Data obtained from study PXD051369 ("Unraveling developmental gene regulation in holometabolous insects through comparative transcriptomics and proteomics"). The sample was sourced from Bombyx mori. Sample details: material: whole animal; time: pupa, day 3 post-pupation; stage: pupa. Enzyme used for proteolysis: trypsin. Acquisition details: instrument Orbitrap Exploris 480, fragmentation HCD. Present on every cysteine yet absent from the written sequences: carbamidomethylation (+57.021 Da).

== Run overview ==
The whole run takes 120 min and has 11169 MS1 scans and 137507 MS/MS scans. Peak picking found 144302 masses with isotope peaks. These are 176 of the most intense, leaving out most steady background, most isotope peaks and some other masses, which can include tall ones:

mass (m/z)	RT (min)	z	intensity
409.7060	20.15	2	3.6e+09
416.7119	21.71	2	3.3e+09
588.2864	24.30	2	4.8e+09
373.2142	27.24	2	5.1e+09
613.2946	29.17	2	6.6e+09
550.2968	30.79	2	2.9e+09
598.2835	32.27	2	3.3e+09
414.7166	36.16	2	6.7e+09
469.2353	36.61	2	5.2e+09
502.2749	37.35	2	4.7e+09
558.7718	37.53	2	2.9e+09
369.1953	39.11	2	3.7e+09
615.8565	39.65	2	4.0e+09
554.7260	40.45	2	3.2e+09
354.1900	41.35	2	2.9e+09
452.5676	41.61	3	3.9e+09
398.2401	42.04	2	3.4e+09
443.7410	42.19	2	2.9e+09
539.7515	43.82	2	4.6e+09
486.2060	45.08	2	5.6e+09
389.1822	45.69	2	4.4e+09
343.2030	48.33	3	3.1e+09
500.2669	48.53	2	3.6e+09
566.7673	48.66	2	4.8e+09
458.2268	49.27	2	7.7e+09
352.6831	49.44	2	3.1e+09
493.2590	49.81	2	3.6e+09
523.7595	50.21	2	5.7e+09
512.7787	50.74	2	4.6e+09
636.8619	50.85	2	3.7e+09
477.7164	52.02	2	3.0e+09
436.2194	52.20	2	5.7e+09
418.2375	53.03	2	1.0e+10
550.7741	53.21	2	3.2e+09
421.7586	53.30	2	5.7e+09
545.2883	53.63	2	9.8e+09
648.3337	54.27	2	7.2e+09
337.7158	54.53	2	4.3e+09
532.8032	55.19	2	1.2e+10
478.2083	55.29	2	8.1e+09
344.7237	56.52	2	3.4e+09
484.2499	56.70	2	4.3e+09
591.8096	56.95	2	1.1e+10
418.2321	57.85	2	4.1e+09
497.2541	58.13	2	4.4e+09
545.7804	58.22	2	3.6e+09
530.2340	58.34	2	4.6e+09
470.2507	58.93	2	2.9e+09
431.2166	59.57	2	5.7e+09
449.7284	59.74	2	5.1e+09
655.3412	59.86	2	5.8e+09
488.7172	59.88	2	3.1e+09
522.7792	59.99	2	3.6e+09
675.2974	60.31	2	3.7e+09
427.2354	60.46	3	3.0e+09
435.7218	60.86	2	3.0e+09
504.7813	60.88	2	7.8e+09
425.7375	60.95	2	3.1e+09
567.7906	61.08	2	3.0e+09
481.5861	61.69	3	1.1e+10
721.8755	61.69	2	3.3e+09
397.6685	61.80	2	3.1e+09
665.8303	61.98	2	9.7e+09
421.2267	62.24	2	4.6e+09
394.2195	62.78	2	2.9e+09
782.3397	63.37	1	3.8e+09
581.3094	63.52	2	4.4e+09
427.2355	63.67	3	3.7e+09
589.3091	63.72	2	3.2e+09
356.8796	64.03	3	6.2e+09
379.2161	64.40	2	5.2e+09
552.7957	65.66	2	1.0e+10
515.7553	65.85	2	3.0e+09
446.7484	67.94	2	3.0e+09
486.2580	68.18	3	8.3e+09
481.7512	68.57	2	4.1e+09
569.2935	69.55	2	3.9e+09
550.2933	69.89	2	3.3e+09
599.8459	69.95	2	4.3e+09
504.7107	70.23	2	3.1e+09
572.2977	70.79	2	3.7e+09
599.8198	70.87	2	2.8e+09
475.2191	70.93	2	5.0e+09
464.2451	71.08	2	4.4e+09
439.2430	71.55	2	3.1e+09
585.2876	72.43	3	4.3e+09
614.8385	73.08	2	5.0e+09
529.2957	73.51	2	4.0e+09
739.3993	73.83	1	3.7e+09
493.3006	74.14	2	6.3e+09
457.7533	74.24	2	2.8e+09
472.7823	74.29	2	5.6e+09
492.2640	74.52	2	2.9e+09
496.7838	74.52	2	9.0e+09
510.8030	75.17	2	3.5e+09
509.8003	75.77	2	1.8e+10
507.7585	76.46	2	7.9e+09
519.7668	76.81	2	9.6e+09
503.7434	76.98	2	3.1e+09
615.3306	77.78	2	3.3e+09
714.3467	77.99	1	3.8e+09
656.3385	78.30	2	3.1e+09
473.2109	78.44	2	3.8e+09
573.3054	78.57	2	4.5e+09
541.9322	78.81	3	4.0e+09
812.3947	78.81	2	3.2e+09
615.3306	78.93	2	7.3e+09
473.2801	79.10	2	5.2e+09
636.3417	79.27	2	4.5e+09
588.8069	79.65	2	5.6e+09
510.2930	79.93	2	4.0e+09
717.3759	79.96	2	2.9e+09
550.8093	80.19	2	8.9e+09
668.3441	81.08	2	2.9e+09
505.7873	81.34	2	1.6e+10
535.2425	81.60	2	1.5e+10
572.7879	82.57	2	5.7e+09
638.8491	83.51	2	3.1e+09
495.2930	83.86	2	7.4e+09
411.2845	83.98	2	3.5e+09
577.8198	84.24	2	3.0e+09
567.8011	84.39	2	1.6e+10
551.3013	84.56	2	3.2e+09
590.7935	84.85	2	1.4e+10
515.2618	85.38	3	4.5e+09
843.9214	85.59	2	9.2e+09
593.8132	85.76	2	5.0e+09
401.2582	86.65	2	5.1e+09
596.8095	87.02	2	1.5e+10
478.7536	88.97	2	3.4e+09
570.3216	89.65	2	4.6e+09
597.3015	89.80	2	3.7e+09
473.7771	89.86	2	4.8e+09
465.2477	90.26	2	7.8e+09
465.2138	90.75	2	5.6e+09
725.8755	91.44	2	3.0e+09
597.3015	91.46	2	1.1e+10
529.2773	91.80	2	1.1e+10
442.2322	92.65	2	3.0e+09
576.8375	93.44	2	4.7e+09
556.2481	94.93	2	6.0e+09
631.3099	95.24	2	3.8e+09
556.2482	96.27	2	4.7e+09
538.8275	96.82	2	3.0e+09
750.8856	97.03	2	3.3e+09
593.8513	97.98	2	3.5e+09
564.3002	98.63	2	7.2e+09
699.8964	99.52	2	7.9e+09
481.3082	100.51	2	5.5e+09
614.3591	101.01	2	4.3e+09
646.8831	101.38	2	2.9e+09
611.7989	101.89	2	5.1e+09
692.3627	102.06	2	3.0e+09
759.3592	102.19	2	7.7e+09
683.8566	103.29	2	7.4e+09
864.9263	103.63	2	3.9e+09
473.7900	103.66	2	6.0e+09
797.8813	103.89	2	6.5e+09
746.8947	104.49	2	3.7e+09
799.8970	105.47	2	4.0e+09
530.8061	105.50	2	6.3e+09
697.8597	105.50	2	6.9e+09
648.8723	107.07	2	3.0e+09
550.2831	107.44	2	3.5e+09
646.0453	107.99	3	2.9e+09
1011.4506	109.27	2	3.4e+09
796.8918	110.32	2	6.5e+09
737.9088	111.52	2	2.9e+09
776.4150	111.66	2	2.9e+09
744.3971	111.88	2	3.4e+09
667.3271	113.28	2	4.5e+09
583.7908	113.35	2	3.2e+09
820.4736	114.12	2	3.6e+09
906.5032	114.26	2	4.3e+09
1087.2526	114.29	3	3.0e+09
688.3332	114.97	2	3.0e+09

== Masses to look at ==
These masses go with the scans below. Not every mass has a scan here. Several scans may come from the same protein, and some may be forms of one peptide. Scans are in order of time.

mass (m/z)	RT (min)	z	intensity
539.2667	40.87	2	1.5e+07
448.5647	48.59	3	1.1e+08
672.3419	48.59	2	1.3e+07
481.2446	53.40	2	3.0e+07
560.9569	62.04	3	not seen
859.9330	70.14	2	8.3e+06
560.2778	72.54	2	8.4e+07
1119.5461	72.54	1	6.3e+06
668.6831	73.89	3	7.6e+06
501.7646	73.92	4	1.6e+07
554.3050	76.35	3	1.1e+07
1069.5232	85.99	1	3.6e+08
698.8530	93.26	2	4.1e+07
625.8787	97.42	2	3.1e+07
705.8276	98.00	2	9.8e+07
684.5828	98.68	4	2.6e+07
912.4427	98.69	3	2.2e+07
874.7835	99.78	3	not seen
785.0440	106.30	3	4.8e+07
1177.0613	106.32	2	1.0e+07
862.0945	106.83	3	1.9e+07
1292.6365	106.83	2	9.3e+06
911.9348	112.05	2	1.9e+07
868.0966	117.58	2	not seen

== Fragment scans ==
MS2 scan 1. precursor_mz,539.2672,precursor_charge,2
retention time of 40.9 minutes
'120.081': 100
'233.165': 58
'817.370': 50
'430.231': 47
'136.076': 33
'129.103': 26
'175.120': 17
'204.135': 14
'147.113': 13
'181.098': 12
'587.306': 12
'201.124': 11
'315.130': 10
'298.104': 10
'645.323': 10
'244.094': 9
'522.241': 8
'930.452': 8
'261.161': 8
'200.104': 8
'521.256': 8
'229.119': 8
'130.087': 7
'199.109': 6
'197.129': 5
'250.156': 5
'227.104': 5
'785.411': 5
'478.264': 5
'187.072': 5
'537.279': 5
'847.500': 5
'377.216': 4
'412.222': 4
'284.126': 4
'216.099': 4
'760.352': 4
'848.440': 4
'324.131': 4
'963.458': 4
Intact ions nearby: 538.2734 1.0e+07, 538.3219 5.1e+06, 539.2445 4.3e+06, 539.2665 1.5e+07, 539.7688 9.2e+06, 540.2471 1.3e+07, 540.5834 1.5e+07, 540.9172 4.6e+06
Top hit: FLGDSQPEGK, firm, 99%
Source protein: Protein YIPF (732908, Q1HQ68)
Annotated peaks: imm. F 120.081 | y1-H2O 129.103 | y1-NH3 130.087 | y1 147.113 | internal EG 187.072 | internal PE-CO 199.109 | y2 204.135 | internal SQ 216.099 | internal PE 227.104 | a2 233.165 | b2 261.161 | internal PEG 284.126 | y4-H2O 412.222 | y4 430.231 | y6 645.323 | y7 760.352 | y8 817.370 | y9 930.452

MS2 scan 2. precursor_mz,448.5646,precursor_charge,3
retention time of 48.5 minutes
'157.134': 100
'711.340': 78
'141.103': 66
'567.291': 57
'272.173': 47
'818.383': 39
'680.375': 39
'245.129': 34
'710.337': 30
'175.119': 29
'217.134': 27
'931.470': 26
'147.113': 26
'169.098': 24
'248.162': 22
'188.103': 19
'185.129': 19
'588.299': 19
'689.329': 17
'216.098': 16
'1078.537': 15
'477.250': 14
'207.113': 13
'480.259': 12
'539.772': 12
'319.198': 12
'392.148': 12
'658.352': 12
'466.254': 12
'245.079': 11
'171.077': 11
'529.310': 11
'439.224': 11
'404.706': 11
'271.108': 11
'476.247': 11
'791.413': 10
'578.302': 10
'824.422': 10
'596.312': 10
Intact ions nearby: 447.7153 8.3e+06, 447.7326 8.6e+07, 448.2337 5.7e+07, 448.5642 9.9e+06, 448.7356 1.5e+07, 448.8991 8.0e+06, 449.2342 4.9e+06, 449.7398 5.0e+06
Top hit: PAPFICEKEPR, firm, 99%
Source protein: C-type lectin domain-containing protein (101736745, A0A8R2AI98)
Annotated peaks: a2 141.103 | b2 169.098 | y1 175.119 | y2 272.173 | y4 529.310 | y8²⁺ 539.772 | y9²⁺ 588.299 | y5 658.352 | y6 818.383 | y7 931.470 | y8 1078.537

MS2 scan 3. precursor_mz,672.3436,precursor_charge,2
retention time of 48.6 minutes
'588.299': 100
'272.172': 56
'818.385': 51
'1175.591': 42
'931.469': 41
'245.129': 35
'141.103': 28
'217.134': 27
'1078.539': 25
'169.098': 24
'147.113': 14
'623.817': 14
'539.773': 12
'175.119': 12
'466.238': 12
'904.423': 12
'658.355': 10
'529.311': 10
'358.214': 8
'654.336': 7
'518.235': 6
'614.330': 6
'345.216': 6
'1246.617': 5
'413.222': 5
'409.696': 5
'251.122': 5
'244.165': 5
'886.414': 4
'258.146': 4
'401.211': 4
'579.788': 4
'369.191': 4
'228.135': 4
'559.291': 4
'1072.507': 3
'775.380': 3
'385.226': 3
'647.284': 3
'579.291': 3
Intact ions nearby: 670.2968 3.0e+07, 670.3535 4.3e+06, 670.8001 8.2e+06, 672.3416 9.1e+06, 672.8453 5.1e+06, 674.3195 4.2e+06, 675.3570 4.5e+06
Same neutral mass as scan 2, at another charge and at about the same time. Recurring here: scan 2's y2, y4, y5, y6, y7, y8, y8²⁺ and y9²⁺.
Top hit: PAPFICEKEPR, firm, 99%
Source protein: C-type lectin domain-containing protein (101736745, A0A8R2AI98)
Annotated peaks: a2 141.103 | b2 169.098 | y1 175.119 | internal PF-CO 217.134 | internal PF 245.129 | internal EK 258.146 | y2 272.172 | internal PFI 358.214 | a4 385.226 | y3 401.211 | y6²⁺ 409.696 | b4 413.222 | y7²⁺ 466.238 | y4 529.311 | y8²⁺ 539.773 | y9-H2O²⁺ 579.291 | y9-NH3²⁺ 579.788 | y9²⁺ 588.299 | y10²⁺ 623.817 | internal PFICE 647.284 | y5 658.355 | internal PFICEK 775.380 | y6 818.385 | y7 931.469 | b9 1072.507 | y8 1078.539 | y9 1175.591 | y10 1246.617

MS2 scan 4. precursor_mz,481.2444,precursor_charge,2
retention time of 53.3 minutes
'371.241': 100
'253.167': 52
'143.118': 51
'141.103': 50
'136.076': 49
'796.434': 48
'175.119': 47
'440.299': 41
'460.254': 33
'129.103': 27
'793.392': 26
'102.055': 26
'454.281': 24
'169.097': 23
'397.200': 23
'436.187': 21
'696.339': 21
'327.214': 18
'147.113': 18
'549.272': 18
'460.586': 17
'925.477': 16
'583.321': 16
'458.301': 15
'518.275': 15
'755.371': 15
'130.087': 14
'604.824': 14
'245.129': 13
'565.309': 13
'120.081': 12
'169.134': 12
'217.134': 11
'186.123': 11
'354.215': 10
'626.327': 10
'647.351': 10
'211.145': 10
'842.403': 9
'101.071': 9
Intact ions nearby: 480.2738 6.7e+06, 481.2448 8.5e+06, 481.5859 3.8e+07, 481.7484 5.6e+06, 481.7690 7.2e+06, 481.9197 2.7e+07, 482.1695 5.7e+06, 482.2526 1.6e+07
Relative to scan 2, this peptide measures about 382.20 Da lighter. Shared peaks include that scan's b2. Shifted by that mass, divided by the ion's charge: scan 2's y4 to 147.113 (y1 here), y6 to 436.187 (y3 here), y7 to 549.272 (y4 here), y8 to 696.339 (y5 here), y9²⁺ to 397.200 (y6²⁺ here).
Top hit: PAPFICEK, firm, 99%
Source protein: C-type lectin domain-containing protein (101736745, A0A8R2AI98)
Annotated peaks: imm. E 102.055 | imm. F 120.081 | y1-H2O 129.103 | y1-NH3 130.087 | a2 141.103 | y1 147.113 | b2 169.097 | y6²⁺ 397.200 | y3 436.187 | y4 549.272 | y5 696.339 | y6 793.392

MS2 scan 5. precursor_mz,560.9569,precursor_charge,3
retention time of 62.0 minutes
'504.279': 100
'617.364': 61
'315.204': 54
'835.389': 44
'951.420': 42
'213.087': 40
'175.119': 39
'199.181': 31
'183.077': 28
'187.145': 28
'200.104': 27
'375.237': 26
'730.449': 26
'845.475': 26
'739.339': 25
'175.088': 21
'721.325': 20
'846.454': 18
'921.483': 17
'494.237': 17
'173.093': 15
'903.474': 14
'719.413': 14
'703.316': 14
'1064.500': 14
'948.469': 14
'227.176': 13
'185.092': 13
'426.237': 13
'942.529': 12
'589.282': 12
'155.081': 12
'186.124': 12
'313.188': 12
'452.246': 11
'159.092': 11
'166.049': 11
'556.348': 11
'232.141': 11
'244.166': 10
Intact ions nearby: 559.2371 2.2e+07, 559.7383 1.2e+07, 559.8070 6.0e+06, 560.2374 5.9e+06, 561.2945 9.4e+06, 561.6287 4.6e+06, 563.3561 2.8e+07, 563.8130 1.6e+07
Top hit: VGEHAGSTPDLIETVR, firm, 99%
Source protein: Ubiquitin thioesterase (A0A8R1WIY5)
Annotated peaks: y1 175.119 | internal PD-CO 185.092 | internal LI-CO 199.181 | internal PD 213.087 | internal LI 227.176 | y3 375.237 | b5 494.237 | y4 504.279 | y5 617.364 | b8-H2O 721.325 | y6 730.449 | b8 739.339 | y7 845.475 | y8 942.529 | b10 951.420 | b11 1064.500

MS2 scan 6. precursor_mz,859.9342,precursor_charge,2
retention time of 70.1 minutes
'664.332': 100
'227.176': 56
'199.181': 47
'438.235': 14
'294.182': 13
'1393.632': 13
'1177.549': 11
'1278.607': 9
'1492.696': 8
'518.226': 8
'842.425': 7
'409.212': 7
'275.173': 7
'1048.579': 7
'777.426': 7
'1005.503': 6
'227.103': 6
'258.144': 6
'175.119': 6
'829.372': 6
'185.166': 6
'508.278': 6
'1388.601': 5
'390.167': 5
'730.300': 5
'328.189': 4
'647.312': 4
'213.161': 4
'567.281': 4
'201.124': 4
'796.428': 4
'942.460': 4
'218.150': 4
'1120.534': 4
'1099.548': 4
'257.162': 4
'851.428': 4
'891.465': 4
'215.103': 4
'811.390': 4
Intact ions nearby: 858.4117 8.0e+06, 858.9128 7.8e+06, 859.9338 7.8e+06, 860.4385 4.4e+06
Top hit: ILVDTGDNNIPEYQK, firm, 99%
Source protein: Beta-lactamase-like protein 2 homolog (A0A8R2DLQ9)
Annotated peaks: internal LV-CO 185.166 | a2 199.181 | internal LV 213.161 | internal VD 215.103 | internal PE 227.103 | b2 227.176 | y2-H2O 257.162 | y2-NH3 258.144 | y2 275.173 | internal LVD 328.189 | internal PEY 390.167 | y3 438.235 | internal PEYQ 518.226 | y4 567.281 | y5-NH3 647.312 | y5 664.332 | y6 777.426 | b8-NH3 811.390 | p-NH3²⁺ 851.428 | y7 891.465 | b9 942.460 | y8 1005.503 | y9 1120.534 | y10 1177.549 | y11 1278.607 | y12 1393.632 | y13 1492.696

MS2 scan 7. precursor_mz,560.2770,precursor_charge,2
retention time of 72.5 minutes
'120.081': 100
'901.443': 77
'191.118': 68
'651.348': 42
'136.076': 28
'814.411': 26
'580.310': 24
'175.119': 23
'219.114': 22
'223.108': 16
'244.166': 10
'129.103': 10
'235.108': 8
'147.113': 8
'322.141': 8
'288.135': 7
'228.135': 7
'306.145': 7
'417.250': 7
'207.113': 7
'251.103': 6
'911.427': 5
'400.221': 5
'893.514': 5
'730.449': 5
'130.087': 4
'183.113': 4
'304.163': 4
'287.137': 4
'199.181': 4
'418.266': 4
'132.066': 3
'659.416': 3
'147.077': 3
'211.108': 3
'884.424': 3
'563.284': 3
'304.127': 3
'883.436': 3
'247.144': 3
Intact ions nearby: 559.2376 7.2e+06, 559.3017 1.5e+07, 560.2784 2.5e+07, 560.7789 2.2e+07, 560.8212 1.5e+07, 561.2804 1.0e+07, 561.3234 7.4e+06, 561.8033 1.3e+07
Top hit: AFSYAYLER, firm, 99%
Source protein: Ubiquitin thioesterase (A0A8R1WIY5)
Annotated peaks: imm. F 120.081 | imm. Y 136.076 | y1 175.119 | a2 191.118 | internal FS-CO 207.113 | b2 219.114 | internal SY-CO 223.108 | internal FS 235.108 | internal SY 251.103 | y2-NH3 287.137 | b3-H2O 288.135 | y2 304.163 | b3 306.145 | internal SYA 322.141 | y3-NH3 400.221 | y3 417.250 | y4-NH3 563.284 | y4 580.310 | y5 651.348 | y6 814.411 | y7-H2O 883.436 | y7-NH3 884.424 | y7 901.443

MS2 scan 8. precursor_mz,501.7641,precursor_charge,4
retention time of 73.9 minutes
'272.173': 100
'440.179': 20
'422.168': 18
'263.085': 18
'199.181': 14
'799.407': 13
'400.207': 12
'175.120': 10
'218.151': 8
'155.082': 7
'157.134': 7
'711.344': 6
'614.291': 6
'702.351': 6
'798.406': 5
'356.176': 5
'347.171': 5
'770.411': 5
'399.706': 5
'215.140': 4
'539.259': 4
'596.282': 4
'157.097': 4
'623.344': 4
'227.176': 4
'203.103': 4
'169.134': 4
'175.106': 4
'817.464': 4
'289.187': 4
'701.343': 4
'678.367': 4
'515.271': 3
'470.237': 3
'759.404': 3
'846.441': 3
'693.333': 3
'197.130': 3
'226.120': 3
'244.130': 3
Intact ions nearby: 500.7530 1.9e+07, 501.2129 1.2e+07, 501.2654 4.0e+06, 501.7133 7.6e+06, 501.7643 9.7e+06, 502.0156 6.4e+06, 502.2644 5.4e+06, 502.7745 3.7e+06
Top hit: LLTDKQEYDKFYEIAK, good, 90%
Source protein: Ubiquitin thioesterase (A0A8R1WIY5)
Annotated peaks: a2 199.181 | y2 218.151 | b2 227.176 | y5 623.344 | y6 770.411

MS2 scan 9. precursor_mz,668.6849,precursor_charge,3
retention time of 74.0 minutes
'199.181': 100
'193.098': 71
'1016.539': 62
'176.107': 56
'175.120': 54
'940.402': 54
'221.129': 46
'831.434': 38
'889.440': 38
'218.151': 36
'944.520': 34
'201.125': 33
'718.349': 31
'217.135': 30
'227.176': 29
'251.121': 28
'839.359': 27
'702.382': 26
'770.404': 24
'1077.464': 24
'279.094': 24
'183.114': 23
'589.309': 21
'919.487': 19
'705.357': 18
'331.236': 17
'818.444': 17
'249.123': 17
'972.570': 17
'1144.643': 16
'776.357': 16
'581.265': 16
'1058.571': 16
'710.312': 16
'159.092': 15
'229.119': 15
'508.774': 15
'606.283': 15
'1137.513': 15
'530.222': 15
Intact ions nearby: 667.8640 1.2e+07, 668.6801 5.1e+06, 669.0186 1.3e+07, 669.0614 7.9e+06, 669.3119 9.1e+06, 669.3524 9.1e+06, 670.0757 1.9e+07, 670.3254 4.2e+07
Same neutral mass as scan 8, at another charge and at about the same time. The peaks in common include that scan's b2, y2 and y6.
Top hit: LLTDKQEYDKFYEIAK, good, 90%
Source protein: Ubiquitin thioesterase (A0A8R1WIY5)
Annotated peaks: a2 199.181 | y2-NH3 201.125 | y2 218.151 | b2 227.176 | y3 331.236 | y6 770.404 | y14²⁺ 889.440

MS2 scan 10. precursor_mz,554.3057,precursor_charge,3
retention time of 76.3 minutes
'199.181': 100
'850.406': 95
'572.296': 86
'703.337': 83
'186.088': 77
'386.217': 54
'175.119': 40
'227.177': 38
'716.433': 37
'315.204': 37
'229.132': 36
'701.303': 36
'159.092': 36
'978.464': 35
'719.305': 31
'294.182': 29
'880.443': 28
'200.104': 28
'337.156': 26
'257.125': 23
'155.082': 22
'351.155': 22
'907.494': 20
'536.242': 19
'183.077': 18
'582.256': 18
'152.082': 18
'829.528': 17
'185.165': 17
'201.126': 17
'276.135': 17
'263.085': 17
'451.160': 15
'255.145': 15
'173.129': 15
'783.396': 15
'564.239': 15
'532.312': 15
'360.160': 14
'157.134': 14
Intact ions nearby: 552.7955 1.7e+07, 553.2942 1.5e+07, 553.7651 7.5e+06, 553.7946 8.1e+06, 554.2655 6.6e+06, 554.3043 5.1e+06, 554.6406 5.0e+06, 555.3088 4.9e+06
Top hit: ESDHIHIIALSNALK, good, 90%
Source protein: Ubiquitin thioesterase (A0A8R1WIY5)
Annotated peaks: b6-H2O²⁺ 351.155 | b6²⁺ 360.160 | b4-H2O 451.160 | y5 532.312 | b5-H2O 564.239 | b5 582.256 | b6-H2O 701.303 | y7 716.433 | y8 829.528

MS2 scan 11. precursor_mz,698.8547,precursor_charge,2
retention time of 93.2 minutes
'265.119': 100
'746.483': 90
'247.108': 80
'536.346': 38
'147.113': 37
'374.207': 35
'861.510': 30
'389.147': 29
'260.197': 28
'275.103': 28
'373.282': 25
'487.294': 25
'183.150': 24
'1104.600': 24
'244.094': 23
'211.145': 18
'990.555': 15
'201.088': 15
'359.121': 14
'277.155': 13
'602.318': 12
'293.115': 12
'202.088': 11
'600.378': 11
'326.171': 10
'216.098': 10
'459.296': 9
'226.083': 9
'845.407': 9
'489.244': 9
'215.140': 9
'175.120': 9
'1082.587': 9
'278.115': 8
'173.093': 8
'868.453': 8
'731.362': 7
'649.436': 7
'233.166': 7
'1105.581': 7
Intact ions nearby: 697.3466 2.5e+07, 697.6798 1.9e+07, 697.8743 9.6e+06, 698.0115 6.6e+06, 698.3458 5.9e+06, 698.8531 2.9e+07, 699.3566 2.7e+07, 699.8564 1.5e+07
Top hit: EYNEDPIYLLK, firm, 99%
Source protein: Ubiquitin thioesterase (A0A8R1WIY5)
Annotated peaks: y1 147.113 | internal PI-CO 183.150 | internal PI 211.145 | internal NE-CO 216.098 | internal NE-H2O 226.083 | internal NE 244.094 | y2 260.197 | a2 265.119 | b2-H2O 275.103 | internal IY 277.155 | internal YN 278.115 | b2 293.115 | internal DPI 326.171 | internal NED 359.121 | y3 373.282 | internal PIY 374.207 | b3-H2O 389.147 | internal PIYL 487.294 | y4 536.346 | internal PIYLL 600.378 | y5 649.436 | y6 746.483 | y7 861.510 | y8 990.555 | y9 1104.600

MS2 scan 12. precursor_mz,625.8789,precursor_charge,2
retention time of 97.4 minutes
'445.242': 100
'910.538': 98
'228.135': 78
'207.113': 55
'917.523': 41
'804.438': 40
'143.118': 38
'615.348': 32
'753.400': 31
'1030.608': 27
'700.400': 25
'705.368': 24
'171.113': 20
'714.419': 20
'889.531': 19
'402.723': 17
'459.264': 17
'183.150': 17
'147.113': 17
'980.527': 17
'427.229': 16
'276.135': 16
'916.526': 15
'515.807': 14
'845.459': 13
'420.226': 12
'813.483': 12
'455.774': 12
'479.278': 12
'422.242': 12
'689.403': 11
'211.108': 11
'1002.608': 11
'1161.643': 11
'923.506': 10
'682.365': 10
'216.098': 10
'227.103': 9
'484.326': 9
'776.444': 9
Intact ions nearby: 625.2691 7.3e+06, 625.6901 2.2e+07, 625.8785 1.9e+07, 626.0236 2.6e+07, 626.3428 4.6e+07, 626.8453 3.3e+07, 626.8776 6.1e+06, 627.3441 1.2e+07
Top hit: LNIPISEIPVR, firm, 99%
Source protein: Dolichyl-phosphate beta-glucosyltransferase (101738398, A0A8R2AHW4)
Annotated peaks: b2-NH3 211.108 | b2 228.135 | y8²⁺ 455.774 | y4 484.326 | y6 700.400 | y7 813.483 | y8 910.538
Probably co-isolated: RPPQPEVILMVGLPGSGK [z=3] - y1 147.113 | y5 445.242 | y7 615.348 | b6 705.368 | y8 714.419 | b7 804.438 | y9 845.459 | b8 917.523 | b9 1030.608 | b10 1161.643

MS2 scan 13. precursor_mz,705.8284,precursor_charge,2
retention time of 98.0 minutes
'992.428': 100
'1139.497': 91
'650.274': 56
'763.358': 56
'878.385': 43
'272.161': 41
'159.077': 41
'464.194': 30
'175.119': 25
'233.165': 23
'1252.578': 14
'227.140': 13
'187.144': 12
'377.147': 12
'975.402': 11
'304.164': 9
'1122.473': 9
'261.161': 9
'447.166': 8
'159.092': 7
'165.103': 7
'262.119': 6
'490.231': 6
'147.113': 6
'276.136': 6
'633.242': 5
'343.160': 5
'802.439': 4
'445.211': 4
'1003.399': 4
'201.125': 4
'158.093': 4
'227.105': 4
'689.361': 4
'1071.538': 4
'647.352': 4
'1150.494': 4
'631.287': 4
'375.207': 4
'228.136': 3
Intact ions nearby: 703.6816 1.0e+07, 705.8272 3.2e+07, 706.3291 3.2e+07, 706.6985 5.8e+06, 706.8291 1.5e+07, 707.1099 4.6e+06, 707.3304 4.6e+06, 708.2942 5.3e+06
Top hit: SALFNDLWCER, firm, 99%
Source protein: C-type lectin domain-containing protein (101736745, A0A8R2AI98)
Annotated peaks: y1-NH3 158.093 | b2 159.077 | imm. W 159.092 | y1 175.119 | internal LF-CO 233.165 | internal LF 261.161 | internal FN 262.119 | b3 272.161 | y2 304.164 | internal NDL 343.160 | internal LFN 375.207 | internal FND 377.147 | y3-NH3 447.166 | y3 464.194 | internal LFND 490.231 | y4-NH3 633.242 | y4 650.274 | y5 763.358 | y6 878.385 | y7-NH3 975.402 | y7 992.428 | y8-NH3 1122.473 | y8 1139.497 | y9 1252.578

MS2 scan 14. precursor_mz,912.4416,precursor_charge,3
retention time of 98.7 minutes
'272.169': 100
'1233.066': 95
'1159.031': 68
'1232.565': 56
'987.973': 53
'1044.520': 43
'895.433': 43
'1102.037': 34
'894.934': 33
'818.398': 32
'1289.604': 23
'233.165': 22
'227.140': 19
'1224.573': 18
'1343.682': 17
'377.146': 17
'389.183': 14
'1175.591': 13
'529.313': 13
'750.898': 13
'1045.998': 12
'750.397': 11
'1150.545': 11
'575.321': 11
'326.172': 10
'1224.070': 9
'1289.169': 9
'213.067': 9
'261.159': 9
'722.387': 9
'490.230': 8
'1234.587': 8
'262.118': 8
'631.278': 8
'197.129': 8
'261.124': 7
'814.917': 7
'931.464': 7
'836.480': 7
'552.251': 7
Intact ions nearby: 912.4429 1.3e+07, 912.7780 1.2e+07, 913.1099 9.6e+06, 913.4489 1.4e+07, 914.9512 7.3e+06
Relative to scan 3, the neutral mass is about 1391.63 Da heavier. The peaks in common include scan 3's y2, y4, y6, y7 and y9.
Top hit: SALFNDLWCERPAPFICEKEPR, firm, 99%
Source protein: C-type lectin domain-containing protein (101736745, A0A8R2AI98)
Annotated peaks: internal LF-CO 233.165 | internal LF 261.159 | internal FN 262.118 | y2 272.169 | internal FND 377.146 | internal LFND 490.230 | y4 529.313 | b6-NH3 631.278 | y12²⁺ 750.397 | y12²⁺ iso1 750.898 | y13²⁺ 814.917 | y6 818.398 | y14²⁺ 894.934 | y14²⁺ iso1 895.433 | y7 931.464 | y15²⁺ 987.973 | y16²⁺ 1044.520 | y17²⁺ 1102.037 | y18-NH3²⁺ 1150.545 | y18²⁺ 1159.031 | y9 1175.591 | b20-NH3²⁺ 1224.070 | b20-NH3²⁺ iso1 1224.573 | b20²⁺ 1232.565 | b20²⁺ iso1 1233.066 | y11 1343.682

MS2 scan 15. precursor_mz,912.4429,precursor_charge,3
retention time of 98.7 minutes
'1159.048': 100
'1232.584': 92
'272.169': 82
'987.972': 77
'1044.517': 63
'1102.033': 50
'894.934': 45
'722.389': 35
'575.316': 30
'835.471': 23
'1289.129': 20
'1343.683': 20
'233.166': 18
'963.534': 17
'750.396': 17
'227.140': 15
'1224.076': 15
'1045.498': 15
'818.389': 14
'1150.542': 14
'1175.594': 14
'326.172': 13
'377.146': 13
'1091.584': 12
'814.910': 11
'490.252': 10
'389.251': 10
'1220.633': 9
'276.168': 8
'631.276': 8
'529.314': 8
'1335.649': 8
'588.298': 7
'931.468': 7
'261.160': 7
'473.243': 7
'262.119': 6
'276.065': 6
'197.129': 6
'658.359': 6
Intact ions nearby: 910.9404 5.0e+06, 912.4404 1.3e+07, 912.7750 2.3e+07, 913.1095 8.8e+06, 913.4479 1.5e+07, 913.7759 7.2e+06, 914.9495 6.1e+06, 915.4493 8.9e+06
Same precursor as scan 14 and at about the same time. The peaks in common include scan 14's y11, y12²⁺, y13²⁺, y14²⁺, y15²⁺, y16²⁺, y17²⁺ and y18²⁺.
Top hit: SALFNDLWCERPAPFICEKEPR, firm, 99%
Source protein: C-type lectin domain-containing protein (101736745, A0A8R2AI98)
Annotated peaks: internal LF-CO 233.166 | internal LF 261.160 | internal FN 262.119 | y2 272.169 | internal FND 377.146 | y4 529.314 | y9²⁺ 588.298 | b6-NH3 631.276 | y5 658.359 | y12²⁺ 750.396 | y13²⁺ 814.910 | y6 818.389 | y14²⁺ 894.934 | y7 931.468 | y15²⁺ 987.972 | y16²⁺ 1044.517 | y17²⁺ 1102.033 | y18-NH3²⁺ 1150.542 | y18²⁺ 1159.048 | y9 1175.594 | b20-NH3²⁺ 1224.076 | b20²⁺ 1232.584 | y20²⁺ 1289.129 | y11 1343.683

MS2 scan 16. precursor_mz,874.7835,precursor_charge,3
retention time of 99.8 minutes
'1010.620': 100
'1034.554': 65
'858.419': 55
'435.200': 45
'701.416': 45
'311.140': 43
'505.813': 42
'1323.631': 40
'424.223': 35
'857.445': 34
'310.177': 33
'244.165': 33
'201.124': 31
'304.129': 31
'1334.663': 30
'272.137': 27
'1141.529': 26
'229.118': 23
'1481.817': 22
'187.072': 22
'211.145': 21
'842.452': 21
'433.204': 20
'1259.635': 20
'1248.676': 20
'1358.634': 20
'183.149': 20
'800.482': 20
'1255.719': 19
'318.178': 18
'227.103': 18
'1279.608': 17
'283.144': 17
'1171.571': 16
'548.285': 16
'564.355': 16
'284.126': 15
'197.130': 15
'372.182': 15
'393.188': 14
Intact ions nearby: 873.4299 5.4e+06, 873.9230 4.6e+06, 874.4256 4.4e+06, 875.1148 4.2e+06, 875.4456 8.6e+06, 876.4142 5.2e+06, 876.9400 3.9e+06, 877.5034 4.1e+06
Top hit: GEGSQVIAHDFPEGSTPLVHLLYR, good, 90%
Source protein: Ubiquitin thioesterase (A0A8R1WIY5)
Annotated peaks: b2 187.072 | internal PEG 284.126 | y8²⁺ 505.813 | y4 564.355 | y5 701.416 | y6 800.482 | y8 1010.620 | b11 1141.529 | y11 1255.719 | y13 1481.817

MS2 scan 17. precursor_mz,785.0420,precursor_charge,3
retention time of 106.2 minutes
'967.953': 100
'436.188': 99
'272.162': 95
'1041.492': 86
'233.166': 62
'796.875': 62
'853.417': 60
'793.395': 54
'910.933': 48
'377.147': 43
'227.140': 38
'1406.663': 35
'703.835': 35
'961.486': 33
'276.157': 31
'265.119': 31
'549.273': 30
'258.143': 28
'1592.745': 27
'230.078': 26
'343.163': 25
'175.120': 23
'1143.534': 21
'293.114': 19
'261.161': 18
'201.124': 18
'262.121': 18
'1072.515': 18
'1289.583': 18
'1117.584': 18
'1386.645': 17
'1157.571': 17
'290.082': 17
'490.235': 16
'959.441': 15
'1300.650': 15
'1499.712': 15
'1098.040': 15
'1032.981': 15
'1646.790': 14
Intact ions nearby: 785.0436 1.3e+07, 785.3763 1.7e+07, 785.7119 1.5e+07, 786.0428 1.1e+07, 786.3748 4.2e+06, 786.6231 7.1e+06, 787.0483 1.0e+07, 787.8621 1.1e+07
Relative to scan 14, this peptide measures about 382.20 Da lighter. Moved by the same mass, divided by the ion's charge: that scan's y7 to 549.273 (y4 here), y9 to 793.395 (y6 here), y11 to 961.486 (y8 here), y14²⁺ to 703.835 (y11²⁺ here), y15²⁺ to 796.875 (y12²⁺ here).
Top hit: SALFNDLWCERPAPFICEK, firm, 99%
Source protein: C-type lectin domain-containing protein (101736745, A0A8R2AI98)
Annotated peaks: internal ND 230.078 | internal LF-CO 233.166 | y2-H2O 258.143 | internal LF 261.161 | internal FN 262.121 | b3 272.162 | y2 276.157 | internal CE 290.082 | internal NDL 343.163 | internal FND 377.147 | y3 436.188 | internal LFND 490.235 | y4 549.273 | y11²⁺ 703.835 | y6 793.395 | y12²⁺ 796.875 | y13²⁺ 853.417 | y14²⁺ 910.933 | y15-NH3²⁺ 959.441 | y8 961.486 | y15²⁺ 967.953 | y16-NH3²⁺ 1032.981 | y16²⁺ 1041.492 | y17²⁺ 1098.040 | y9 1117.584 | y11 1406.663 | y12 1592.745

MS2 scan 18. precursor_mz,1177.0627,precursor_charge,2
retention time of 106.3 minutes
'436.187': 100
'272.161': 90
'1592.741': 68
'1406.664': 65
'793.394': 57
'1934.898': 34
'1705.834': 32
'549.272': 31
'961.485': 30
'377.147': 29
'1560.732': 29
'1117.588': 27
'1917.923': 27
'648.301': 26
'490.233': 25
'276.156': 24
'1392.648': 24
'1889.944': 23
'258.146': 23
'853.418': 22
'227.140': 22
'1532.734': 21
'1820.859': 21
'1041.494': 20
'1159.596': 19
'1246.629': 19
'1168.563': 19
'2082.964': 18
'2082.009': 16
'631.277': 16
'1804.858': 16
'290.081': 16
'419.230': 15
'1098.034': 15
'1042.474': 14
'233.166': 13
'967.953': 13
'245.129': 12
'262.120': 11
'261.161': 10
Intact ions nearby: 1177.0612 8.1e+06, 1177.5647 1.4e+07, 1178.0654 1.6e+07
The same neutral mass as scan 17, at another charge and at about the same time. Shared peaks include that scan's y8, y9, y11, y12, y13²⁺, y15²⁺, y16²⁺ and y17²⁺.
Top hit: SALFNDLWCERPAPFICEK, firm, 99%
Source protein: C-type lectin domain-containing protein (101736745, A0A8R2AI98)
Annotated peaks: internal LF-CO 233.166 | internal PF 245.129 | y2-H2O 258.146 | internal LF 261.161 | internal FN 262.120 | b3 272.161 | y2 276.156 | internal CE 290.081 | internal FND 377.147 | b4 419.230 | y3 436.187 | internal LFND 490.233 | y4 549.272 | b6-NH3 631.277 | b6 648.301 | y6 793.394 | y13²⁺ 853.418 | y8 961.485 | y15²⁺ 967.953 | y16²⁺ 1041.494 | y17²⁺ 1098.034 | y9 1117.588 | y10 1246.629 | b11 1392.648 | y11 1406.664 | a13 1532.734 | b13 1560.732 | y12 1592.741 | y13 1705.834 | b15 1804.858 | y14 1820.859 | a16 1889.944 | b16 1917.923 | y15 1934.898

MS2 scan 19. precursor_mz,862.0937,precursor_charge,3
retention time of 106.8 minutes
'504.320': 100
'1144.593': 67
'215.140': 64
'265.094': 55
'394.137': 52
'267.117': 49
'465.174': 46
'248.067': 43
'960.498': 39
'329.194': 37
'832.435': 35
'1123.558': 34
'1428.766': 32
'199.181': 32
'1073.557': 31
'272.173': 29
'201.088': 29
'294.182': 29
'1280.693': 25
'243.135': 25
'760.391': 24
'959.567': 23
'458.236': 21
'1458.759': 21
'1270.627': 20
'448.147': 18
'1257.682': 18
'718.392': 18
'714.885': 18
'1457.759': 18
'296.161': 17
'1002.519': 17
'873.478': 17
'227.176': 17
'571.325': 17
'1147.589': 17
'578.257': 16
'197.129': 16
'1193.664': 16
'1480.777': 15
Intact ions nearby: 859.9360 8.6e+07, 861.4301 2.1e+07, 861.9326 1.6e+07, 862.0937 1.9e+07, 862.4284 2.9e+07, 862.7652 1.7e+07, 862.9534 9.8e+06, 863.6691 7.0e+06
Top hit: LITSGQLQTDQEFYQNFIEGPR, good, 90%
Source protein: Ubiquitin thioesterase (A0A8R1WIY5)
Annotated peaks: a2 199.181 | b2 227.176 | y2 272.173 | y3 329.194 | y4 458.236 | y5 571.325 | y6 718.392 | y7 832.435 | y8 960.498 | y9 1123.558 | y10 1270.627
Probably co-isolated: EIAESSFVQEVPIFK [z=2] - b2 243.135 | y2 294.182 | y4 504.320 | y10 1193.664 | y11 1280.693 | y13 1480.777

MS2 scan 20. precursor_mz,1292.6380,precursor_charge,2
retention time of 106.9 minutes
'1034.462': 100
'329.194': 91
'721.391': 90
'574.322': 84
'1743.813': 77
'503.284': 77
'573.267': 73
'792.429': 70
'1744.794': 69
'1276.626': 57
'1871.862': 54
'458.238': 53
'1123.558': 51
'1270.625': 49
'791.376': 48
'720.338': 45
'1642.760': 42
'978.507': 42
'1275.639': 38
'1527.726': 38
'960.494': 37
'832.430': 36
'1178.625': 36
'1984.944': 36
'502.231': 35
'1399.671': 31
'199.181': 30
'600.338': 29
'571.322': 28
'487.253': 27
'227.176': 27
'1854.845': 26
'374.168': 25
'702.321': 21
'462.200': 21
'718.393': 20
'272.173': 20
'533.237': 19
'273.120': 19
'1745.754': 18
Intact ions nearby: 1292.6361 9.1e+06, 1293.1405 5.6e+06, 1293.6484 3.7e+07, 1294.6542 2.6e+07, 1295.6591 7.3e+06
The same neutral mass as scan 19, in a different charge state and at about the same time. Shared peaks include scan 19's y3, y4, y5, y6, y7, y8, y9 and y10.
Top hit: LITSGQLQTDQEFYQNFIEGPR, firm, 99%
Source protein: Ubiquitin thioesterase (A0A8R1WIY5)
Annotated peaks: a2 199.181 | b2 227.176 | y2 272.173 | internal SGQ 273.120 | y3 329.194 | internal TSGQ 374.168 | y4 458.238 | y5 571.322 | b6 600.338 | y6 718.393 | y7 832.430 | y8 960.494 | y9 1123.558 | y10 1270.625 | y11 1399.671 | y12 1527.726 | y13 1642.760 | y14 1743.813 | y15-NH3 1854.845 | y15 1871.862 | y16 1984.944

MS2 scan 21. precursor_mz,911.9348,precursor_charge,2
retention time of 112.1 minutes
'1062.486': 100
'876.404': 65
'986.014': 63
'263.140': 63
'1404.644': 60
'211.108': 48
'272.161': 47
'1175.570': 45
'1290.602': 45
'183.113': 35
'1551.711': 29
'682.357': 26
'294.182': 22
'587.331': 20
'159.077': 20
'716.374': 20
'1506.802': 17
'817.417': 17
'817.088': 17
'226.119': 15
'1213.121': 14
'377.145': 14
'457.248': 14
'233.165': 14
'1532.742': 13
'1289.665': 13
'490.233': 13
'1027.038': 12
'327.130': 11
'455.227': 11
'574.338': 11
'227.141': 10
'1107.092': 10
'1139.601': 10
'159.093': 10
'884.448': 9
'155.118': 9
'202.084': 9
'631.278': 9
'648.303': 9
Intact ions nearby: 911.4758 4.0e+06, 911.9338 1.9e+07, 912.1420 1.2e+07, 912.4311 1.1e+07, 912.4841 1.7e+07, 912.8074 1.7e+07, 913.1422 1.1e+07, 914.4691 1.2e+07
Compared with scan 13, this peptide measures about 412.21 Da heavier. Recurring here: that scan's b2 and b3. Moved by the same mass: scan 13's y1 to 587.331 (y5 here), y2 to 716.374 (y6 here), y3 to 876.404 (y7 here), y4 to 1062.486 (y8 here), y5 to 1175.570 (y9 here).
Top hit: SALFNDLWCERPAPF, firm, 99%
Source protein: C-type lectin domain-containing protein (101736745, A0A8R2AI98)
Annotated peaks: b2 159.077 | imm. W 159.093 | y2 263.140 | b3 272.161 | internal FND 377.145 | internal LFND 490.233 | y5 587.331 | b6-NH3 631.278 | b6 648.303 | y6 716.374 | y7 876.404 | y8 1062.486 | y9 1175.570 | y10 1290.602 | y11 1404.644 | y12 1551.711

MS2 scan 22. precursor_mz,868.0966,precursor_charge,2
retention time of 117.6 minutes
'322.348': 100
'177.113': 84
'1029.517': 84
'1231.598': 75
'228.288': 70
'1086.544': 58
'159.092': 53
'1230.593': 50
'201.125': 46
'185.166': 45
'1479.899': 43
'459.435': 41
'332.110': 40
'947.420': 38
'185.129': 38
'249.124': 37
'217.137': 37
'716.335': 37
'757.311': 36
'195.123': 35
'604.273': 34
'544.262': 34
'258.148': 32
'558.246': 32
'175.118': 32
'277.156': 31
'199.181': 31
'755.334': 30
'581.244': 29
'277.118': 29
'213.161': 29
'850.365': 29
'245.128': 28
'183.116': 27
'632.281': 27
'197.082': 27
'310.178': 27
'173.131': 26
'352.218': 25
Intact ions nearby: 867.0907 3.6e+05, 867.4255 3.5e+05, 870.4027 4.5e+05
Top hit: unassigned

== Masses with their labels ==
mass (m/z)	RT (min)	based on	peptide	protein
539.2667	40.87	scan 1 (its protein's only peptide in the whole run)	FLGDSQPEGK	Protein YIPF (Q1HQ68) (rests on one peptide)
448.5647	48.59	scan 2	PAPFICEKEPR	C-type lectin domain-containing protein (A0A8R2AI98)
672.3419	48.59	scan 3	PAPFICEKEPR	C-type lectin domain-containing protein (A0A8R2AI98)
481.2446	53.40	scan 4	PAPFICEK	C-type lectin domain-containing protein (A0A8R2AI98)
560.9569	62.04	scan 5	VGEHAGSTPDLIETVR	Ubiquitin thioesterase (A0A8R1WIY5)
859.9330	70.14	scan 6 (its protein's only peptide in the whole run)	ILVDTGDNNIPEYQK	Beta-lactamase-like protein 2 homolog (A0A8R2DLQ9) (rests on one peptide)
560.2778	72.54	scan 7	AFSYAYLER	Ubiquitin thioesterase (A0A8R1WIY5)
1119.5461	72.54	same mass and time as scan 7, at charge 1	AFSYAYLER	Ubiquitin thioesterase (A0A8R1WIY5)
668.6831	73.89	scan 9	LLTDKQEYDKFYEIAK	Ubiquitin thioesterase (A0A8R1WIY5)
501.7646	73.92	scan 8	LLTDKQEYDKFYEIAK	Ubiquitin thioesterase (A0A8R1WIY5)
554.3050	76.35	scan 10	ESDHIHIIALSNALK	Ubiquitin thioesterase (A0A8R1WIY5)
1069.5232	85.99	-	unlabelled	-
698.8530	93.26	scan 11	EYNEDPIYLLK	Ubiquitin thioesterase (A0A8R1WIY5)
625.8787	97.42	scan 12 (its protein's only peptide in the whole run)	LNIPISEIPVR	Dolichyl-phosphate beta-glucosyltransferase (A0A8R2AHW4) (rests on one peptide)
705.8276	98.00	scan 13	SALFNDLWCER	C-type lectin domain-containing protein (A0A8R2AI98)
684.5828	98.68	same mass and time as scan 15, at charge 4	SALFNDLWCERPAPFICEKEPR	C-type lectin domain-containing protein (A0A8R2AI98)
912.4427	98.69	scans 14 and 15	SALFNDLWCERPAPFICEKEPR	C-type lectin domain-containing protein (A0A8R2AI98)
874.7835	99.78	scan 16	GEGSQVIAHDFPEGSTPLVHLLYR	Ubiquitin thioesterase (A0A8R1WIY5)
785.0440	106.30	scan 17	SALFNDLWCERPAPFICEK	C-type lectin domain-containing protein (A0A8R2AI98)
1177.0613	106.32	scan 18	SALFNDLWCERPAPFICEK	C-type lectin domain-containing protein (A0A8R2AI98)
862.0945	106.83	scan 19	LITSGQLQTDQEFYQNFIEGPR	Ubiquitin thioesterase (A0A8R1WIY5)
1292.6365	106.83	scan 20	LITSGQLQTDQEFYQNFIEGPR	Ubiquitin thioesterase (A0A8R1WIY5)
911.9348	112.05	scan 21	SALFNDLWCERPAPF	C-type lectin domain-containing protein (A0A8R2AI98)
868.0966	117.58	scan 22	unlabelled	-

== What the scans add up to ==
- Scans 2, 3, 4, 13, 14, 15, 17, 18 and 21: 6 peptides of C-type lectin domain-containing protein (101736745, A0A8R2AI98). These scans cover residues 282-303 of its 312 residues.
- Scans 5, 7, 8, 9, 10, 11, 16, 19 and 20: 7 peptides of Ubiquitin thioesterase (A0A8R1WIY5). These scans cover residues 56-66, 90-114, 144-159, 181-202, 218-232 and 243-266 of its 275 residues.